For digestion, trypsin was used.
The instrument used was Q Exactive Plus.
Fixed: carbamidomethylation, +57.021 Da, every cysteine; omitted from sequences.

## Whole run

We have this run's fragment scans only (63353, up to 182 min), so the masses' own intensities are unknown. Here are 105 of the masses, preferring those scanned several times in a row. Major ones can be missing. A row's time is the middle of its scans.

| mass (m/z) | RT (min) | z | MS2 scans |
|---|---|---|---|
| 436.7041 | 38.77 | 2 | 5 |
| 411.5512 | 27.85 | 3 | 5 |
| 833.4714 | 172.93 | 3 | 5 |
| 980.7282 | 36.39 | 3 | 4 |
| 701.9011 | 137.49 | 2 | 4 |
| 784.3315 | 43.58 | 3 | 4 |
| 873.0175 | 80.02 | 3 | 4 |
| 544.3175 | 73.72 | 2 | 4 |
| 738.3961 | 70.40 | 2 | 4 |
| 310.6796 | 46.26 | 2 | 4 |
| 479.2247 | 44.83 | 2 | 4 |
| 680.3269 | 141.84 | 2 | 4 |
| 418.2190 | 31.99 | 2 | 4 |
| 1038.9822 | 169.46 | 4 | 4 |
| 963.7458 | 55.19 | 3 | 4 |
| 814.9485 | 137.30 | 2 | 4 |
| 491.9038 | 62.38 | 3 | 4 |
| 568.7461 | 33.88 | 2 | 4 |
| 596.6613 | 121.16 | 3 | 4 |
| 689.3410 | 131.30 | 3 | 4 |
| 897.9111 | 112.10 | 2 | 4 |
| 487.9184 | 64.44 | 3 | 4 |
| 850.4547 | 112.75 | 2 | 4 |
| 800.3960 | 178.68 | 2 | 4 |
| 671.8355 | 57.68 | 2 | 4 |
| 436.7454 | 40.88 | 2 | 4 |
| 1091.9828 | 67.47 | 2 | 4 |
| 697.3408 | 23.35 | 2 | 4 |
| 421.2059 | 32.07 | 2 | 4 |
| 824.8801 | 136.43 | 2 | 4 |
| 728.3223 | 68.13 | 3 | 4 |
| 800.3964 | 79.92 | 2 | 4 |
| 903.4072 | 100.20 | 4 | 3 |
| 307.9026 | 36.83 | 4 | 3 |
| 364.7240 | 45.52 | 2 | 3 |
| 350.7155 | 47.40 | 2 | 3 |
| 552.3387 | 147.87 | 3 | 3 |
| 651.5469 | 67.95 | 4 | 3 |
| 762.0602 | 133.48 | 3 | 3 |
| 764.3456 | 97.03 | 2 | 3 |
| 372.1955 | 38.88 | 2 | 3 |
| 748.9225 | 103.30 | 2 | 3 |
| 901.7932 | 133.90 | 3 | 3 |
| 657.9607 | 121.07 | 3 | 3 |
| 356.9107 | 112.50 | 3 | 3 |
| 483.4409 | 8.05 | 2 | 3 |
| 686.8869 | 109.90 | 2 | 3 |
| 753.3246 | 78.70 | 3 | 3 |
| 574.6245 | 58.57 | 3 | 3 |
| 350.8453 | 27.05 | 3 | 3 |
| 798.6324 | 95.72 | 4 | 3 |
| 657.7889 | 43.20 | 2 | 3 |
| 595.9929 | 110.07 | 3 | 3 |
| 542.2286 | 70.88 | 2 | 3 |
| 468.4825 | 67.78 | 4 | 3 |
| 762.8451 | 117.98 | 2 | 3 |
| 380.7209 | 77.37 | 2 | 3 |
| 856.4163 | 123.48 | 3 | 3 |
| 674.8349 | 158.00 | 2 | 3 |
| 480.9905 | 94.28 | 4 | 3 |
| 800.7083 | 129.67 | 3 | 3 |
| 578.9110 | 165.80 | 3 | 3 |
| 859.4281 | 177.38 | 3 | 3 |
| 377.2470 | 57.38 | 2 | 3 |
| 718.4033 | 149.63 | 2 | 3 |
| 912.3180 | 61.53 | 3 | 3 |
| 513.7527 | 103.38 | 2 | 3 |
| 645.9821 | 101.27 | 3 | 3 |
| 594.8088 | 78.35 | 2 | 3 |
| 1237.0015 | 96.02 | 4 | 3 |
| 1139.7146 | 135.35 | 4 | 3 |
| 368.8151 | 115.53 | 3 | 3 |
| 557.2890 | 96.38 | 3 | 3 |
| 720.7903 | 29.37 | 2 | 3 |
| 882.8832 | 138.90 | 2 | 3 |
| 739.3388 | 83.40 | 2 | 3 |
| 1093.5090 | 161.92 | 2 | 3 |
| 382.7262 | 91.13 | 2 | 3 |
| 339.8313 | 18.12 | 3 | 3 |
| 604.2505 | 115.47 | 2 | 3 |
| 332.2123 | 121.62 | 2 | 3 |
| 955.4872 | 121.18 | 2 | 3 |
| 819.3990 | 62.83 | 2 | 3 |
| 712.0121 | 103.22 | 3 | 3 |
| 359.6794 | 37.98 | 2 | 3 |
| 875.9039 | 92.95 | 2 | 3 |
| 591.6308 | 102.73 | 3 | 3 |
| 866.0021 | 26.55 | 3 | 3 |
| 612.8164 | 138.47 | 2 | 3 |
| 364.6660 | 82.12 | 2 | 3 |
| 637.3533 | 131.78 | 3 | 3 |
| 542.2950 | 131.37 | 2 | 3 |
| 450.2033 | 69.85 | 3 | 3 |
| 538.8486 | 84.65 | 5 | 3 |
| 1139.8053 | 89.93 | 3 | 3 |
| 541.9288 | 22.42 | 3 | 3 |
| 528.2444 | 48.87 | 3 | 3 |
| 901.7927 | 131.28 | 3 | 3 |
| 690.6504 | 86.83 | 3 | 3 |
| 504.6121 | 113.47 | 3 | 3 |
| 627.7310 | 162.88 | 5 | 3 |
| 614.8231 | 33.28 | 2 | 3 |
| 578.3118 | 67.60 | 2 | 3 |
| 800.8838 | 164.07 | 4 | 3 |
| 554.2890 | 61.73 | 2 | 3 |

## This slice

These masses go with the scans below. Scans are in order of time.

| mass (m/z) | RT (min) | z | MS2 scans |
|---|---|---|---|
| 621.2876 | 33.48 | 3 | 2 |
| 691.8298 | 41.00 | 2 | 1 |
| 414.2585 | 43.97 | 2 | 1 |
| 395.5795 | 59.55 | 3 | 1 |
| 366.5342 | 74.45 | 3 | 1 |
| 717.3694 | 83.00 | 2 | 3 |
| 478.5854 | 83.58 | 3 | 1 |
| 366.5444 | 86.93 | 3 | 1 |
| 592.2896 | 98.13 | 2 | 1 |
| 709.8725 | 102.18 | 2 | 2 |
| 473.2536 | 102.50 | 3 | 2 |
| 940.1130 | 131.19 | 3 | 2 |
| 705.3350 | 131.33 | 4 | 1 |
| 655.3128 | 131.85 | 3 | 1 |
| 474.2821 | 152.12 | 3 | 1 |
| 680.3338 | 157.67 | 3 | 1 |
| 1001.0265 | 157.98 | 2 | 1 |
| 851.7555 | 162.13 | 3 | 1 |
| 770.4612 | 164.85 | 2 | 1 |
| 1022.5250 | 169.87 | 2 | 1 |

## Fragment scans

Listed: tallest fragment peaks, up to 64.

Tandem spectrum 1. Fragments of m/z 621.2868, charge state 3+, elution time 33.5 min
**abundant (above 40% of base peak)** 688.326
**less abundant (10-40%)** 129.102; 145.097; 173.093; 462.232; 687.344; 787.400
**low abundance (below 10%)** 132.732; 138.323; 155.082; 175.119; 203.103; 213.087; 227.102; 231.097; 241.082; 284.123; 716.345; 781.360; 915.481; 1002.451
Proposed peptide: ATEEDGSEQKVPEATN[Deamidated]R
ID confidence: 0.85
Alternatives: -
Assignments: 145.10: a2, 155.08: b2-H2O, 173.09: b2, 175.12: y1, 203.10: internal TE-CO, 213.09: internal TE-H2O, 227.10: internal PE, 231.10: internal TE, 284.12: b3-H2O, 462.23: y4, 688.33: y6, 716.35: y13^2+, 787.40: y7, 915.48: y8

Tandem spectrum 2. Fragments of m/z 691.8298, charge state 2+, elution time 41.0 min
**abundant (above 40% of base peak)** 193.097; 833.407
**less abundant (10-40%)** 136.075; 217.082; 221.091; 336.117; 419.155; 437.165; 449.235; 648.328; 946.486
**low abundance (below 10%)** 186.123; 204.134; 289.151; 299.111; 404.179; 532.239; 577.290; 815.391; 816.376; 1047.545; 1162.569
Proposed peptide: GYDTIGQAQSGTGK
ID confidence: 0.99
Alternatives: -
Assignments: 136.08: immonium Y, 186.12: y2-H2O, 193.10: a2, 204.13: y2, 217.08: internal DT, 221.09: b2, 336.12: b3, 419.16: b4-H2O, 437.17: b4, 449.24: y5, 532.24: b5-H2O, 577.29: y6, 648.33: y7, 815.39: y9-H2O, 816.38: y9-NH3, 833.41: y9, 946.49: y10, 1047.55: y11, 1162.57: y12

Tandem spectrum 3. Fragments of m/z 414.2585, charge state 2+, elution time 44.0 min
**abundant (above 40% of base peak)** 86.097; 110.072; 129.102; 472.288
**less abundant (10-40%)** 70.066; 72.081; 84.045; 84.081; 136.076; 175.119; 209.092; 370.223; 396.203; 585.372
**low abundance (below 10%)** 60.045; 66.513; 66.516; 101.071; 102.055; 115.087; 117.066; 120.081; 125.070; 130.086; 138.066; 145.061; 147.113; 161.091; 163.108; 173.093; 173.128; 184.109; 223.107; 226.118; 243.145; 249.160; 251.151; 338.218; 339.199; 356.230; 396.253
Proposed peptide: unassigned

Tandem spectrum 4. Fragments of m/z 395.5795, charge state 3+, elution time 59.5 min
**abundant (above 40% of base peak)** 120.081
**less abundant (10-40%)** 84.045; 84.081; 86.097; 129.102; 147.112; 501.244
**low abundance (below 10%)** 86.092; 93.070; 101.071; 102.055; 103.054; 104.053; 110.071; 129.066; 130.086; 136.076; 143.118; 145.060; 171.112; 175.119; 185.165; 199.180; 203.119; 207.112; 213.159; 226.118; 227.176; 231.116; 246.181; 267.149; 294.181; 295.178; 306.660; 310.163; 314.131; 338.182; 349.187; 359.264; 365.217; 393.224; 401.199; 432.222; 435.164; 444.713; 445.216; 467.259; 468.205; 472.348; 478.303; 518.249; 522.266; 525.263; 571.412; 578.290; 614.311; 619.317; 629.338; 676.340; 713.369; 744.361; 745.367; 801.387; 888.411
Proposed peptide: KPDTTAVIIVK
ID confidence: 0.99
Alternatives: -
Assignments: 84.08: immonium K-NH3, 86.10: immonium L/I, 129.10: y1-H2O, 130.09: y1-NH3, 147.11: y1, 246.18: y2, 314.13: internal PDT, 359.26: y3, 472.35: y4, 525.26: b5-H2O, 571.41: y5, 614.31: b6

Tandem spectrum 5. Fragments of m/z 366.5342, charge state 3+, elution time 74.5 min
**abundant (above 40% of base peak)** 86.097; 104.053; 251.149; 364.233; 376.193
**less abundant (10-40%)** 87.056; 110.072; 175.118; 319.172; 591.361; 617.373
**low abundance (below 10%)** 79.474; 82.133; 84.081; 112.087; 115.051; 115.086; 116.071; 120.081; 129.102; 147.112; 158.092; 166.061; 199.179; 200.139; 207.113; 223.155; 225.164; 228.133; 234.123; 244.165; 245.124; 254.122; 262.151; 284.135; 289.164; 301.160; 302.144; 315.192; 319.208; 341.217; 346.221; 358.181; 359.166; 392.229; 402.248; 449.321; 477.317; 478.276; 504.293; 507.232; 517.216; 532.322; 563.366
Proposed peptide: LHLLNMGGSR
ID confidence: 0.99
Alternatives: -
Assignments: 86.10: immonium L/I, 87.06: immonium N, 104.05: immonium M, 110.07: immonium H, 112.09: immonium R-NH3, 115.05: internal GG, 158.09: y1-NH3, 175.12: y1, 200.14: internal LN-CO, 223.16: a2, 228.13: internal LN, 245.12: y2-NH3, 251.15: b2, 254.12: y5^2+, 262.15: y2, 301.16: y3-H2O, 302.14: y3-NH3, 319.17: y3, 341.22: internal LLN, 346.22: b3-H2O, 358.18: y4-H2O, 359.17: y4-NH3, 364.23: b3, 376.19: y4, 449.32: a4, 477.32: b4, 478.28: internal HLLN, 507.23: y5, 563.37: a5, 591.36: b5

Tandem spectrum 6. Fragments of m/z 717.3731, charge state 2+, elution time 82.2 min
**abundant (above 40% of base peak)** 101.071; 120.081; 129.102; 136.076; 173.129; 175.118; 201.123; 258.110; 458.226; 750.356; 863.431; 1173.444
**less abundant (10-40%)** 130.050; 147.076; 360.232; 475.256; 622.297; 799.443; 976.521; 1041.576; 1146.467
Proposed peptide: SLQELLQM[Oxidation]DGKR
ID confidence: 0.99
Alternatives: -
Assignments: 101.07: immonium Q, 173.13: a2, 175.12: y1, 201.12: b2, 360.23: y3, 458.23: b4, 475.26: y4, 622.30: y5, 750.36: y6, 799.44: y7-CH4SO, 863.43: y7, 976.52: y8

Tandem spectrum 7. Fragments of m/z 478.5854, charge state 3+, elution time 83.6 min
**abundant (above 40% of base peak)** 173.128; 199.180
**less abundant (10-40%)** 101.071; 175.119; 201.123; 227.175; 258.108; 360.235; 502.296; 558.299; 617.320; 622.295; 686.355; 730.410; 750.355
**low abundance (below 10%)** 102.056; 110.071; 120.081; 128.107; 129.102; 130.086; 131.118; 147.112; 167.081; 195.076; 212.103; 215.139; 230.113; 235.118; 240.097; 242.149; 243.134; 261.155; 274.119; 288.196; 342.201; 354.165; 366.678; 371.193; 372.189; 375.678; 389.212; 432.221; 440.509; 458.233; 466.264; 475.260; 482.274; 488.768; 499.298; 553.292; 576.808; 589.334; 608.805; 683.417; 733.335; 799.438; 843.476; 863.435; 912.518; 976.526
The same neutral mass as scan 6, at another charge. Recurring here: that scan's b4, y1, y3, y4, y5, y6, y7 and y8.
Proposed peptide: SLQELLQM[Oxidation]DGKR
ID confidence: 0.99
Alternatives: -
Assignments: 101.07: immonium Q, 102.06: immonium E, 173.13: a2, 175.12: y1, 199.18: internal LL-CO, 201.12: b2, 215.14: internal EL-CO, 227.18: internal LL, 230.11: internal QE-CO, 240.10: internal QE-H2O, 242.15: internal LQ, 243.13: internal EL, 258.11: internal QE, 360.24: y3, 366.68: y6-H2O^2+, 371.19: internal LQE, 375.68: y6^2+, 432.22: y7^2+, 458.23: b4, 475.26: y4, 488.77: y8^2+, 553.29: y9^2+, 558.30: y5-CH4SO, 608.81: y10-NH3^2+, 617.32: y10^2+, 622.30: y5, 686.36: y6-CH4SO, 733.34: y6-NH3, 750.36: y6, 799.44: y7-CH4SO, 863.44: y7, 976.53: y8

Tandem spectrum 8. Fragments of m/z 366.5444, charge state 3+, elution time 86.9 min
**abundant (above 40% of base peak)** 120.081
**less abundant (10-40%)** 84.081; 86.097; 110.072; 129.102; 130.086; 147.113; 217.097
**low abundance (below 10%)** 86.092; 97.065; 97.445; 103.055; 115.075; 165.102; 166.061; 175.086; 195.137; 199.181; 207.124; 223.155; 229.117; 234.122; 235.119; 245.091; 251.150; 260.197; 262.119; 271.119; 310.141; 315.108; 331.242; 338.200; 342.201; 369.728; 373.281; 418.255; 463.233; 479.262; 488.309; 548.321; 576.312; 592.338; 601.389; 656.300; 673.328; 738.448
Proposed peptide: FNPHLDIIK with an M+1 precursor
ID confidence: 0.99
Alternatives: -
Assignments: 84.08: immonium K-NH3, 86.10: immonium L/I, 110.07: immonium H, 120.08: immonium F, 129.10: y1-H2O, 130.09: y1-NH3, 147.11: y1, 207.12: internal PH-CO, 223.16: internal HL-CO, 229.12: internal LD, 234.12: a2, 235.12: internal PH, 245.09: b2-NH3, 251.15: internal HL, 260.20: y2, 262.12: b2, 342.20: internal LDI, 369.73: y6^2+, 373.28: y3, 418.26: y7^2+, 463.23: internal PHLD, 479.26: internal HLDI, 488.31: y4, 576.31: internal PHLDI, 601.39: y5, 738.45: y6

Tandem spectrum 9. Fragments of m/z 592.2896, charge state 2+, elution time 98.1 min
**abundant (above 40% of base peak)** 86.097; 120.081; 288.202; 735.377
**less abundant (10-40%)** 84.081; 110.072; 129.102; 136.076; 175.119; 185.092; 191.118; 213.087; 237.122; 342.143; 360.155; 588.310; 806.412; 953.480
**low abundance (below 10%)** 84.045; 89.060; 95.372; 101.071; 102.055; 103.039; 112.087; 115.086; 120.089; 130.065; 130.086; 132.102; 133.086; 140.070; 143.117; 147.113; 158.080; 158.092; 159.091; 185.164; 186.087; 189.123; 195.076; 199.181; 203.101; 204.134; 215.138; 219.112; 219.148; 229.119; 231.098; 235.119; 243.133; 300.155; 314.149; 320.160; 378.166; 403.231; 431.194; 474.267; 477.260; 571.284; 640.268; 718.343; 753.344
Proposed peptide: ETFAFNADIR
ID confidence: 0.99
Alternatives: -
Assignments: 84.05: immonium E-H2O, 86.10: immonium L/I, 102.06: a1, 112.09: immonium R-NH3, 120.08: immonium F, 158.09: y1-NH3, 175.12: y1, 186.09: internal NA, 191.12: internal FA-CO, 203.10: a2, 213.09: b2-H2O, 219.11: internal FA, 229.12: internal DI, 231.10: b2, 288.20: y2, 300.16: internal ADI, 320.16: internal TFA, 360.16: b3-H2O, 378.17: b3, 403.23: y3, 431.19: b4-H2O, 474.27: y4, 571.28: y5-NH3, 588.31: y5, 735.38: y6, 806.41: y7, 953.48: y8

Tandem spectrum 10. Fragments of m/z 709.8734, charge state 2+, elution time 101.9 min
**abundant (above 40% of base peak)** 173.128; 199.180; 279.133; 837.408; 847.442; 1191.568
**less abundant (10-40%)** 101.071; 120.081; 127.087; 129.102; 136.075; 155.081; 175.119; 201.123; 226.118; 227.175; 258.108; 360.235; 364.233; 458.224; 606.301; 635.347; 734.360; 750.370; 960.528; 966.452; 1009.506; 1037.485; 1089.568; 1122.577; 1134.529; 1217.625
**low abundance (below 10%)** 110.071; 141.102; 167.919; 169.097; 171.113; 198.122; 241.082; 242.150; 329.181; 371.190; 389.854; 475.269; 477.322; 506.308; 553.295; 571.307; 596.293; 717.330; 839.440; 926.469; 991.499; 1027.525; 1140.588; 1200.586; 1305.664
Proposed peptide: SLQELLQMDGKR with an M+1 precursor
ID confidence: 0.90
Alternatives: -
Assignments: 101.07: immonium Q, 173.13: a2, 175.12: y1, 201.12: b2, 329.18: b3, 360.24: y3, 371.19: internal LQE, 458.22: b4, 553.30: b5-H2O, 571.31: b5, 606.30: y5, 717.33: y6-NH3, 734.36: y6, 847.44: y7, 926.47: b8-NH3, 960.53: y8, 1089.57: y9, 1217.63: y10

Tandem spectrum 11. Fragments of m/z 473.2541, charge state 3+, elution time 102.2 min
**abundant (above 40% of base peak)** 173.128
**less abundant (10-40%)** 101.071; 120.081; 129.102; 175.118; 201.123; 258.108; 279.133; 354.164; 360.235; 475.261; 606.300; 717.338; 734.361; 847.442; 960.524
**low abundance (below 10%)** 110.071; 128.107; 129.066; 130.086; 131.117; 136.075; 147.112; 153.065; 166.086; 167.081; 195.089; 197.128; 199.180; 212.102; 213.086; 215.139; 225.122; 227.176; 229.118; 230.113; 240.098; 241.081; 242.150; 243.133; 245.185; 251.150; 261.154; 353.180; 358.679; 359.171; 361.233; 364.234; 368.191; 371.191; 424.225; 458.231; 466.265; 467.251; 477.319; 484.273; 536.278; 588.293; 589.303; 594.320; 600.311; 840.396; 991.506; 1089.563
Compared with scan 6, the neutral mass is about 15.99 Da lighter. Shared peaks include that scan's b2, y1, y3 and y4. Shifted by that mass: scan 6's y5 to 606.30, y6 to 734.36, y7 to 847.44, y8 to 960.52.
Proposed peptide: SLQELLQMDGKR
ID confidence: 0.99
Alternatives: -
Assignments: 101.07: immonium Q, 173.13: a2, 175.12: y1, 199.18: internal LL-CO, 201.12: b2, 215.14: internal EL-CO, 225.12: internal EL-H2O, 227.18: internal LL, 230.11: internal QE-CO, 240.10: internal QE-H2O, 242.15: internal LQ, 243.13: internal EL, 258.11: internal QE, 353.18: internal LQE-H2O, 358.68: y6-H2O^2+, 359.17: y6-NH3^2+, 360.24: y3, 371.19: internal LQE, 424.23: y7^2+, 467.25: parent-H2O^3+, 475.26: y4, 484.27: internal LQEL, 536.28: y9-H2O^2+, 588.29: y5-H2O, 600.31: y10-H2O^2+, 606.30: y5, 717.34: y6-NH3, 734.36: y6, 847.44: y7, 960.52: y8, 1089.56: y9

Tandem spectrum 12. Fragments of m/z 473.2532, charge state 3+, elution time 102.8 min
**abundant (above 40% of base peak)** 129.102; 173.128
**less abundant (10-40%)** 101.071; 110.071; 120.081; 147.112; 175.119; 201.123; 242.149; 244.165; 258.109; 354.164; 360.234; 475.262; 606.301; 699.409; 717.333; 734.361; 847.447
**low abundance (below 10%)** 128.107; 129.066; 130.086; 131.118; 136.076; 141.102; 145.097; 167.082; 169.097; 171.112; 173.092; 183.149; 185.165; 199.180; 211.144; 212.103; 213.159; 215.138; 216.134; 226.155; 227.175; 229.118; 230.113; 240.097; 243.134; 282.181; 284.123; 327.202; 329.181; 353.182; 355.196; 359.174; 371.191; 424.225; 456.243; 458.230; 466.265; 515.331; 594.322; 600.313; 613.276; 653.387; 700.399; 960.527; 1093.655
The same precursor as scan 11. Shared peaks include that scan's y1, y3, y4, y5, y6, y7, y7^2+ and y8.
Proposed peptide: SLQELLQMDGKR
ID confidence: 0.99
Alternatives: -
Assignments: 101.07: immonium Q, 173.13: a2, 175.12: y1, 199.18: internal LL-CO, 201.12: b2, 215.14: internal EL-CO, 227.18: internal LL, 230.11: internal QE-CO, 240.10: internal QE-H2O, 242.15: internal LQ, 243.13: internal EL, 258.11: internal QE, 329.18: b3, 353.18: internal LQE-H2O, 359.17: y6-NH3^2+, 360.23: y3, 371.19: internal LQE, 424.23: y7^2+, 475.26: y4, 600.31: y10-H2O^2+, 606.30: y5, 717.33: y6-NH3, 734.36: y6, 847.45: y7, 960.53: y8

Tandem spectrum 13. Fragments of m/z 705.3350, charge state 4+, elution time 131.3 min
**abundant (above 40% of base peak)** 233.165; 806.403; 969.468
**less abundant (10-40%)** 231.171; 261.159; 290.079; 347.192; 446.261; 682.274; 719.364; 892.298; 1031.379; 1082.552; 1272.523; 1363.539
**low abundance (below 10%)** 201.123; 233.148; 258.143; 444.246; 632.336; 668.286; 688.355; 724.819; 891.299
Proposed peptide: FIPSSSLSEDREDCILYSSWVAEK
ID confidence: 0.90
Alternatives: -
Assignments: 201.12: internal SL, 233.17: a2, 258.14: y2-H2O, 261.16: b2, 347.19: y3, 446.26: y4, 632.34: y5, 719.36: y6, 806.40: y7, 969.47: y8, 1082.55: y9

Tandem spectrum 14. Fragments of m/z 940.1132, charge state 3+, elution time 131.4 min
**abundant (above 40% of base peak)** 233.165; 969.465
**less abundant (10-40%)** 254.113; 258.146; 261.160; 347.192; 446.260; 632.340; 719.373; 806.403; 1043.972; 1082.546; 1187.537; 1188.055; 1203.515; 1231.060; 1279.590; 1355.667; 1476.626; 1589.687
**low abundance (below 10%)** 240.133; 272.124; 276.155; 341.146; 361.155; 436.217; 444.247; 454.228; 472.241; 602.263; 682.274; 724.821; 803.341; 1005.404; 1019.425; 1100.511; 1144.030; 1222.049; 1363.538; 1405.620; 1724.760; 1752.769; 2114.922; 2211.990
Same neutral mass as scan 13, at another charge and at about the same time. Shared peaks include that scan's b2, y3, y4, y5, y6, y7, y8 and y9.
Proposed peptide: FIPSSSLSEDREDCILYSSWVAEK
ID confidence: 0.99
Alternatives: -
Assignments: 233.17: a2, 254.11: internal PSS-H2O, 258.15: y2-H2O, 261.16: b2, 272.12: internal PSS, 276.16: y2, 347.19: y3, 446.26: y4, 472.24: internal PSSSL, 632.34: y5, 719.37: y6, 803.34: b14-H2O^2+, 806.40: y7, 969.47: y8, 1043.97: y17^2+, 1082.55: y9, 1100.51: y18^2+, 1144.03: y19^2+, 1187.54: y20^2+, 1222.05: y21-H2O^2+, 1231.06: y21^2+, 1279.59: y22^2+, 1355.67: y11

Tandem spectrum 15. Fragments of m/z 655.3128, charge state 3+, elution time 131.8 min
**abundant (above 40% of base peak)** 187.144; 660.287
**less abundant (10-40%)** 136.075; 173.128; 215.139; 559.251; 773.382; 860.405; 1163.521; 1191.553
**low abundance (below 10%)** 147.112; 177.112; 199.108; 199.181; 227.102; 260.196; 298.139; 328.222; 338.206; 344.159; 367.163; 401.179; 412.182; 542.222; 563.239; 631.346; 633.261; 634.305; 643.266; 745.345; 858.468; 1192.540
Proposed peptide: TLPEANFPSFSLPNCNR
ID confidence: 0.90
Alternatives: -
Assignments: 187.14: a2, 199.11: internal PE-CO, 215.14: b2, 227.10: internal PE, 298.14: internal PEA, 412.18: internal PEAN, 559.25: internal PEANF, 563.24: y4, 643.27: y5-NH3, 660.29: y5, 773.38: b7, 860.41: y7

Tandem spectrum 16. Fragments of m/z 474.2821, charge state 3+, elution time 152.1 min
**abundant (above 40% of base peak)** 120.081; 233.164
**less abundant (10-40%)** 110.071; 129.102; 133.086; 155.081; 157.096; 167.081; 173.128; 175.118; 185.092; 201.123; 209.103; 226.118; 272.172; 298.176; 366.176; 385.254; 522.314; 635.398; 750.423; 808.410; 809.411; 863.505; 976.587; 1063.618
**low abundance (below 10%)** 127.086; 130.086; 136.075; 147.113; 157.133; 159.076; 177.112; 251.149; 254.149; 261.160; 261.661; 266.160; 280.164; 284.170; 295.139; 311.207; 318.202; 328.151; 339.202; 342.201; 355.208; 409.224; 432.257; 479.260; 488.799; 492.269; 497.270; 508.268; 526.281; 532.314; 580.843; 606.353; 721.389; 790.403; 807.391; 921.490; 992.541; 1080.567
Proposed peptide: FLPSLLDLHLPR
ID confidence: 0.99
Alternatives: -
Assignments: 110.07: immonium H, 120.08: immonium F, 157.10: internal PS-CO, 167.08: internal PS-H2O, 173.13: internal SL-CO, 175.12: y1, 185.09: internal PS, 201.12: internal SL, 233.16: a2, 251.15: internal LH, 261.16: b2, 261.66: y4^2+, 272.17: y2, 280.16: internal LPS-H2O, 298.18: internal LPS, 318.20: y5^2+, 342.20: internal LLD, 366.18: internal DLH, 385.25: y3, 432.26: y7^2+, 479.26: internal LDLH, 488.80: y8^2+, 522.31: y4, 532.31: y9^2+, 580.84: y10^2+, 635.40: y5, 750.42: y6, 863.51: y7, 976.59: y8, 1063.62: y9

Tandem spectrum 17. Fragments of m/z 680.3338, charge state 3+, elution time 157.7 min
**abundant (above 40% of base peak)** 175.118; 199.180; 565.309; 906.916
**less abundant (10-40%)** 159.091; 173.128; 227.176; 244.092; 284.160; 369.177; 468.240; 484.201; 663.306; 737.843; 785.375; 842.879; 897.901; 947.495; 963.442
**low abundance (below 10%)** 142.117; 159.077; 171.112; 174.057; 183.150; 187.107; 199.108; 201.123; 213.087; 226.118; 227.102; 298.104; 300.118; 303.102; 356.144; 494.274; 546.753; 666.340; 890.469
Proposed peptide: LIQDVWGIEGPIDAAFTR with a calcium ion in place of two protons (+37.947 Da) (unlocalised)
ID confidence: 0.90
Alternatives: -
Assignments: 159.09: immonium W, 171.11: internal GI, 175.12: y1, 199.18: a2, 227.18: b2, 244.09: internal QD, 494.27: y4, 565.31: y5, 663.31: y6-NH3, 785.38: y14^2+, 842.88: y15^2+, 890.47: y8, 897.90: y16-H2O^2+, 906.92: y16^2+, 947.50: y9, 963.44: y17^2+

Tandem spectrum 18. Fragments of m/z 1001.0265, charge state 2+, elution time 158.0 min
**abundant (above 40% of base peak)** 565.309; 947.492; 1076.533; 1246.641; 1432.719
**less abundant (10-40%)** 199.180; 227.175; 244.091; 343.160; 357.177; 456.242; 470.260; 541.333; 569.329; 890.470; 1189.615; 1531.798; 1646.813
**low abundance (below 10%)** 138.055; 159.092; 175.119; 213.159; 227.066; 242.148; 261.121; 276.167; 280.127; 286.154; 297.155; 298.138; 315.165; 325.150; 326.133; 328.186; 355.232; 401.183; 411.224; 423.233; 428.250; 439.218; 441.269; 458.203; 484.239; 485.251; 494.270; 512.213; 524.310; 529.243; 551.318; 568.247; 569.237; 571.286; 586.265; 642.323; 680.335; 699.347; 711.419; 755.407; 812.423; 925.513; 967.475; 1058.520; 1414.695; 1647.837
Against scan 17, the neutral mass is about 37.94 Da lighter. Shared peaks include that scan's b2, y1, y4, y5, y8 and y9.
Proposed peptide: LIQDVWGIEGPIDAAFTR
ID confidence: 0.99
Alternatives: -
Assignments: 159.09: immonium W, 175.12: y1, 199.18: a2, 227.18: b2, 242.15: internal IQ, 244.09: internal QD, 276.17: y2, 286.15: internal VW, 343.16: internal QDV, 355.23: b3, 357.18: internal IQD, 401.18: internal DVW, 423.23: y3, 456.24: internal IQDV, 458.20: internal DVWG, 470.26: b4, 494.27: y4, 529.24: internal QDVW, 541.33: a5, 551.32: b5-H2O, 565.31: y5, 569.33: b5, 680.34: y6, 755.41: b6, 812.42: b7, 890.47: y8, 925.51: b8, 947.49: y9, 1058.52: y10-H2O, 1076.53: y10, 1189.62: y11, 1246.64: y12, 1432.72: y13, 1531.80: y14, 1646.81: y15

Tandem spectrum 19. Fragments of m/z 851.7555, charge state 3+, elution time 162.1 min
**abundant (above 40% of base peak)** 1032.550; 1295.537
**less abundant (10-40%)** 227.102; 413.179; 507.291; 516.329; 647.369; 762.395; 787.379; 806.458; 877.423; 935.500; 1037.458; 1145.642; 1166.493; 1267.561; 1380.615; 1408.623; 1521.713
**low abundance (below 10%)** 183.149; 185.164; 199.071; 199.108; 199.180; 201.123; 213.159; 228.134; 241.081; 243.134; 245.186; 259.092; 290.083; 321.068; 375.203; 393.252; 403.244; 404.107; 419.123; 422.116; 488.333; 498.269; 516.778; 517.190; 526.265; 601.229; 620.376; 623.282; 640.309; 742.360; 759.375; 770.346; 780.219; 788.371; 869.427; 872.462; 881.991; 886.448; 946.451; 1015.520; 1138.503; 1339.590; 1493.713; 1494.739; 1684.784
Proposed peptide: RVFIMDDCEEIIPEWLNFVK
ID confidence: 0.99
Alternatives: -
Assignments: 199.11: internal PE-CO, 227.10: internal PE, 228.13: internal LN, 241.08: internal EE-H2O, 243.13: internal EI, 259.09: internal EE, 375.20: internal LNF, 393.25: y3, 403.24: b3, 413.18: internal PEW, 419.12: internal CEE, 488.33: a4, 507.29: y4, 516.33: b4, 516.78: y8^2+, 526.27: internal IPEW, 620.38: y5, 640.31: internal PEWLN, 647.37: b5, 762.40: b6, 787.38: internal PEWLNF, 806.46: y6, 877.42: b7, 935.50: y7, 1015.52: y8-NH3, 1032.55: y8, 1037.46: b8, 1138.50: a9, 1145.64: y9, 1166.49: b9, 1295.54: b10, 1408.62: b11, 1493.71: a12, 1521.71: b12

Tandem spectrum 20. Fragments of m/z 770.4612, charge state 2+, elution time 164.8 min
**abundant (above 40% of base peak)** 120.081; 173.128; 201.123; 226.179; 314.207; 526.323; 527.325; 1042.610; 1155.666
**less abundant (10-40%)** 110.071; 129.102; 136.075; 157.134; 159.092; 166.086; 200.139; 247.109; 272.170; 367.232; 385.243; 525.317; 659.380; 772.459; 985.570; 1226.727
Proposed peptide: SLLALGNVINALVSR
ID confidence: 0.99
Alternatives: -
Assignments: 173.13: a2, 201.12: b2, 314.21: b3, 367.23: b4-H2O, 385.24: b4, 527.33: y5-H2O, 659.38: y6, 772.46: y7, 985.57: y9, 1042.61: y10, 1155.67: y11, 1226.73: y12

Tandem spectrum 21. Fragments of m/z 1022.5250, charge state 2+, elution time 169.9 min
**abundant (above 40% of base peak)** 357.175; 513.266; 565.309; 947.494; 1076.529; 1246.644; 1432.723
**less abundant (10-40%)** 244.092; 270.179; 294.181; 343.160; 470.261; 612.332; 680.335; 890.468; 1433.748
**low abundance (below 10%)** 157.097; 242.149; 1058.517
Against scan 18, this peptide measures about 43.00 Da heavier. Recurring here: scan 18's y5, y6, y8, y9, y10, y12 and y13. Moved by the same mass: that scan's b2 to 270.18, b4 to 513.27, b5 to 612.33.
Proposed peptide: [Carbamyl]-LIQDVWGIEGPIDAAFTR
ID confidence: 0.85
Alternatives: -
Assignments: 157.10: b1, 242.15: internal IQ, 244.09: internal QD, 270.18: b2, 343.16: internal QDV, 357.18: internal IQD, 513.27: b4, 565.31: y5, 612.33: b5, 680.34: y6, 890.47: y8, 947.49: y9, 1058.52: y10-H2O, 1076.53: y10, 1246.64: y12, 1432.72: y13

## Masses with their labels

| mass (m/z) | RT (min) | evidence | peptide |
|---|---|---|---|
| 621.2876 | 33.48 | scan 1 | ATEEDGSEQKVPEATN[Deamidated]R |
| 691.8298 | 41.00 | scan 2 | GYDTIGQAQSGTGK |
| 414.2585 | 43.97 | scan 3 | unlabelled |
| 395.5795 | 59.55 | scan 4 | KPDTTAVIIVK |
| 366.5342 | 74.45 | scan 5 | LHLLNMGGSR |
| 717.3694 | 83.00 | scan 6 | SLQELLQM[Oxidation]DGKR |
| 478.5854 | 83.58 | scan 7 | SLQELLQM[Oxidation]DGKR |
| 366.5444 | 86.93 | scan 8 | FNPHLDIIK with an M+1 precursor |
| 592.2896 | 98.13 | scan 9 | ETFAFNADIR |
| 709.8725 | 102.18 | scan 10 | SLQELLQMDGKR with an M+1 precursor |
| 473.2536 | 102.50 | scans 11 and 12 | SLQELLQMDGKR |
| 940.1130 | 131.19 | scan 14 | FIPSSSLSEDREDCILYSSWVAEK |
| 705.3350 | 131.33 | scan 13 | FIPSSSLSEDREDCILYSSWVAEK |
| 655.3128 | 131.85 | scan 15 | TLPEANFPSFSLPNCNR |
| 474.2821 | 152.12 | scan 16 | FLPSLLDLHLPR |
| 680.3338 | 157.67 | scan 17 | LIQDVWGIEGPIDAAFTR plus a calcium ion in place of two protons (+37.947 Da), site not determined |
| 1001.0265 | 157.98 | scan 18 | LIQDVWGIEGPIDAAFTR |
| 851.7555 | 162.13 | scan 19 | RVFIMDDCEEIIPEWLNFVK |
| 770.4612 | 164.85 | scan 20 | SLLALGNVINALVSR |
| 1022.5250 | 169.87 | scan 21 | [Carbamyl]-LIQDVWGIEGPIDAAFTR |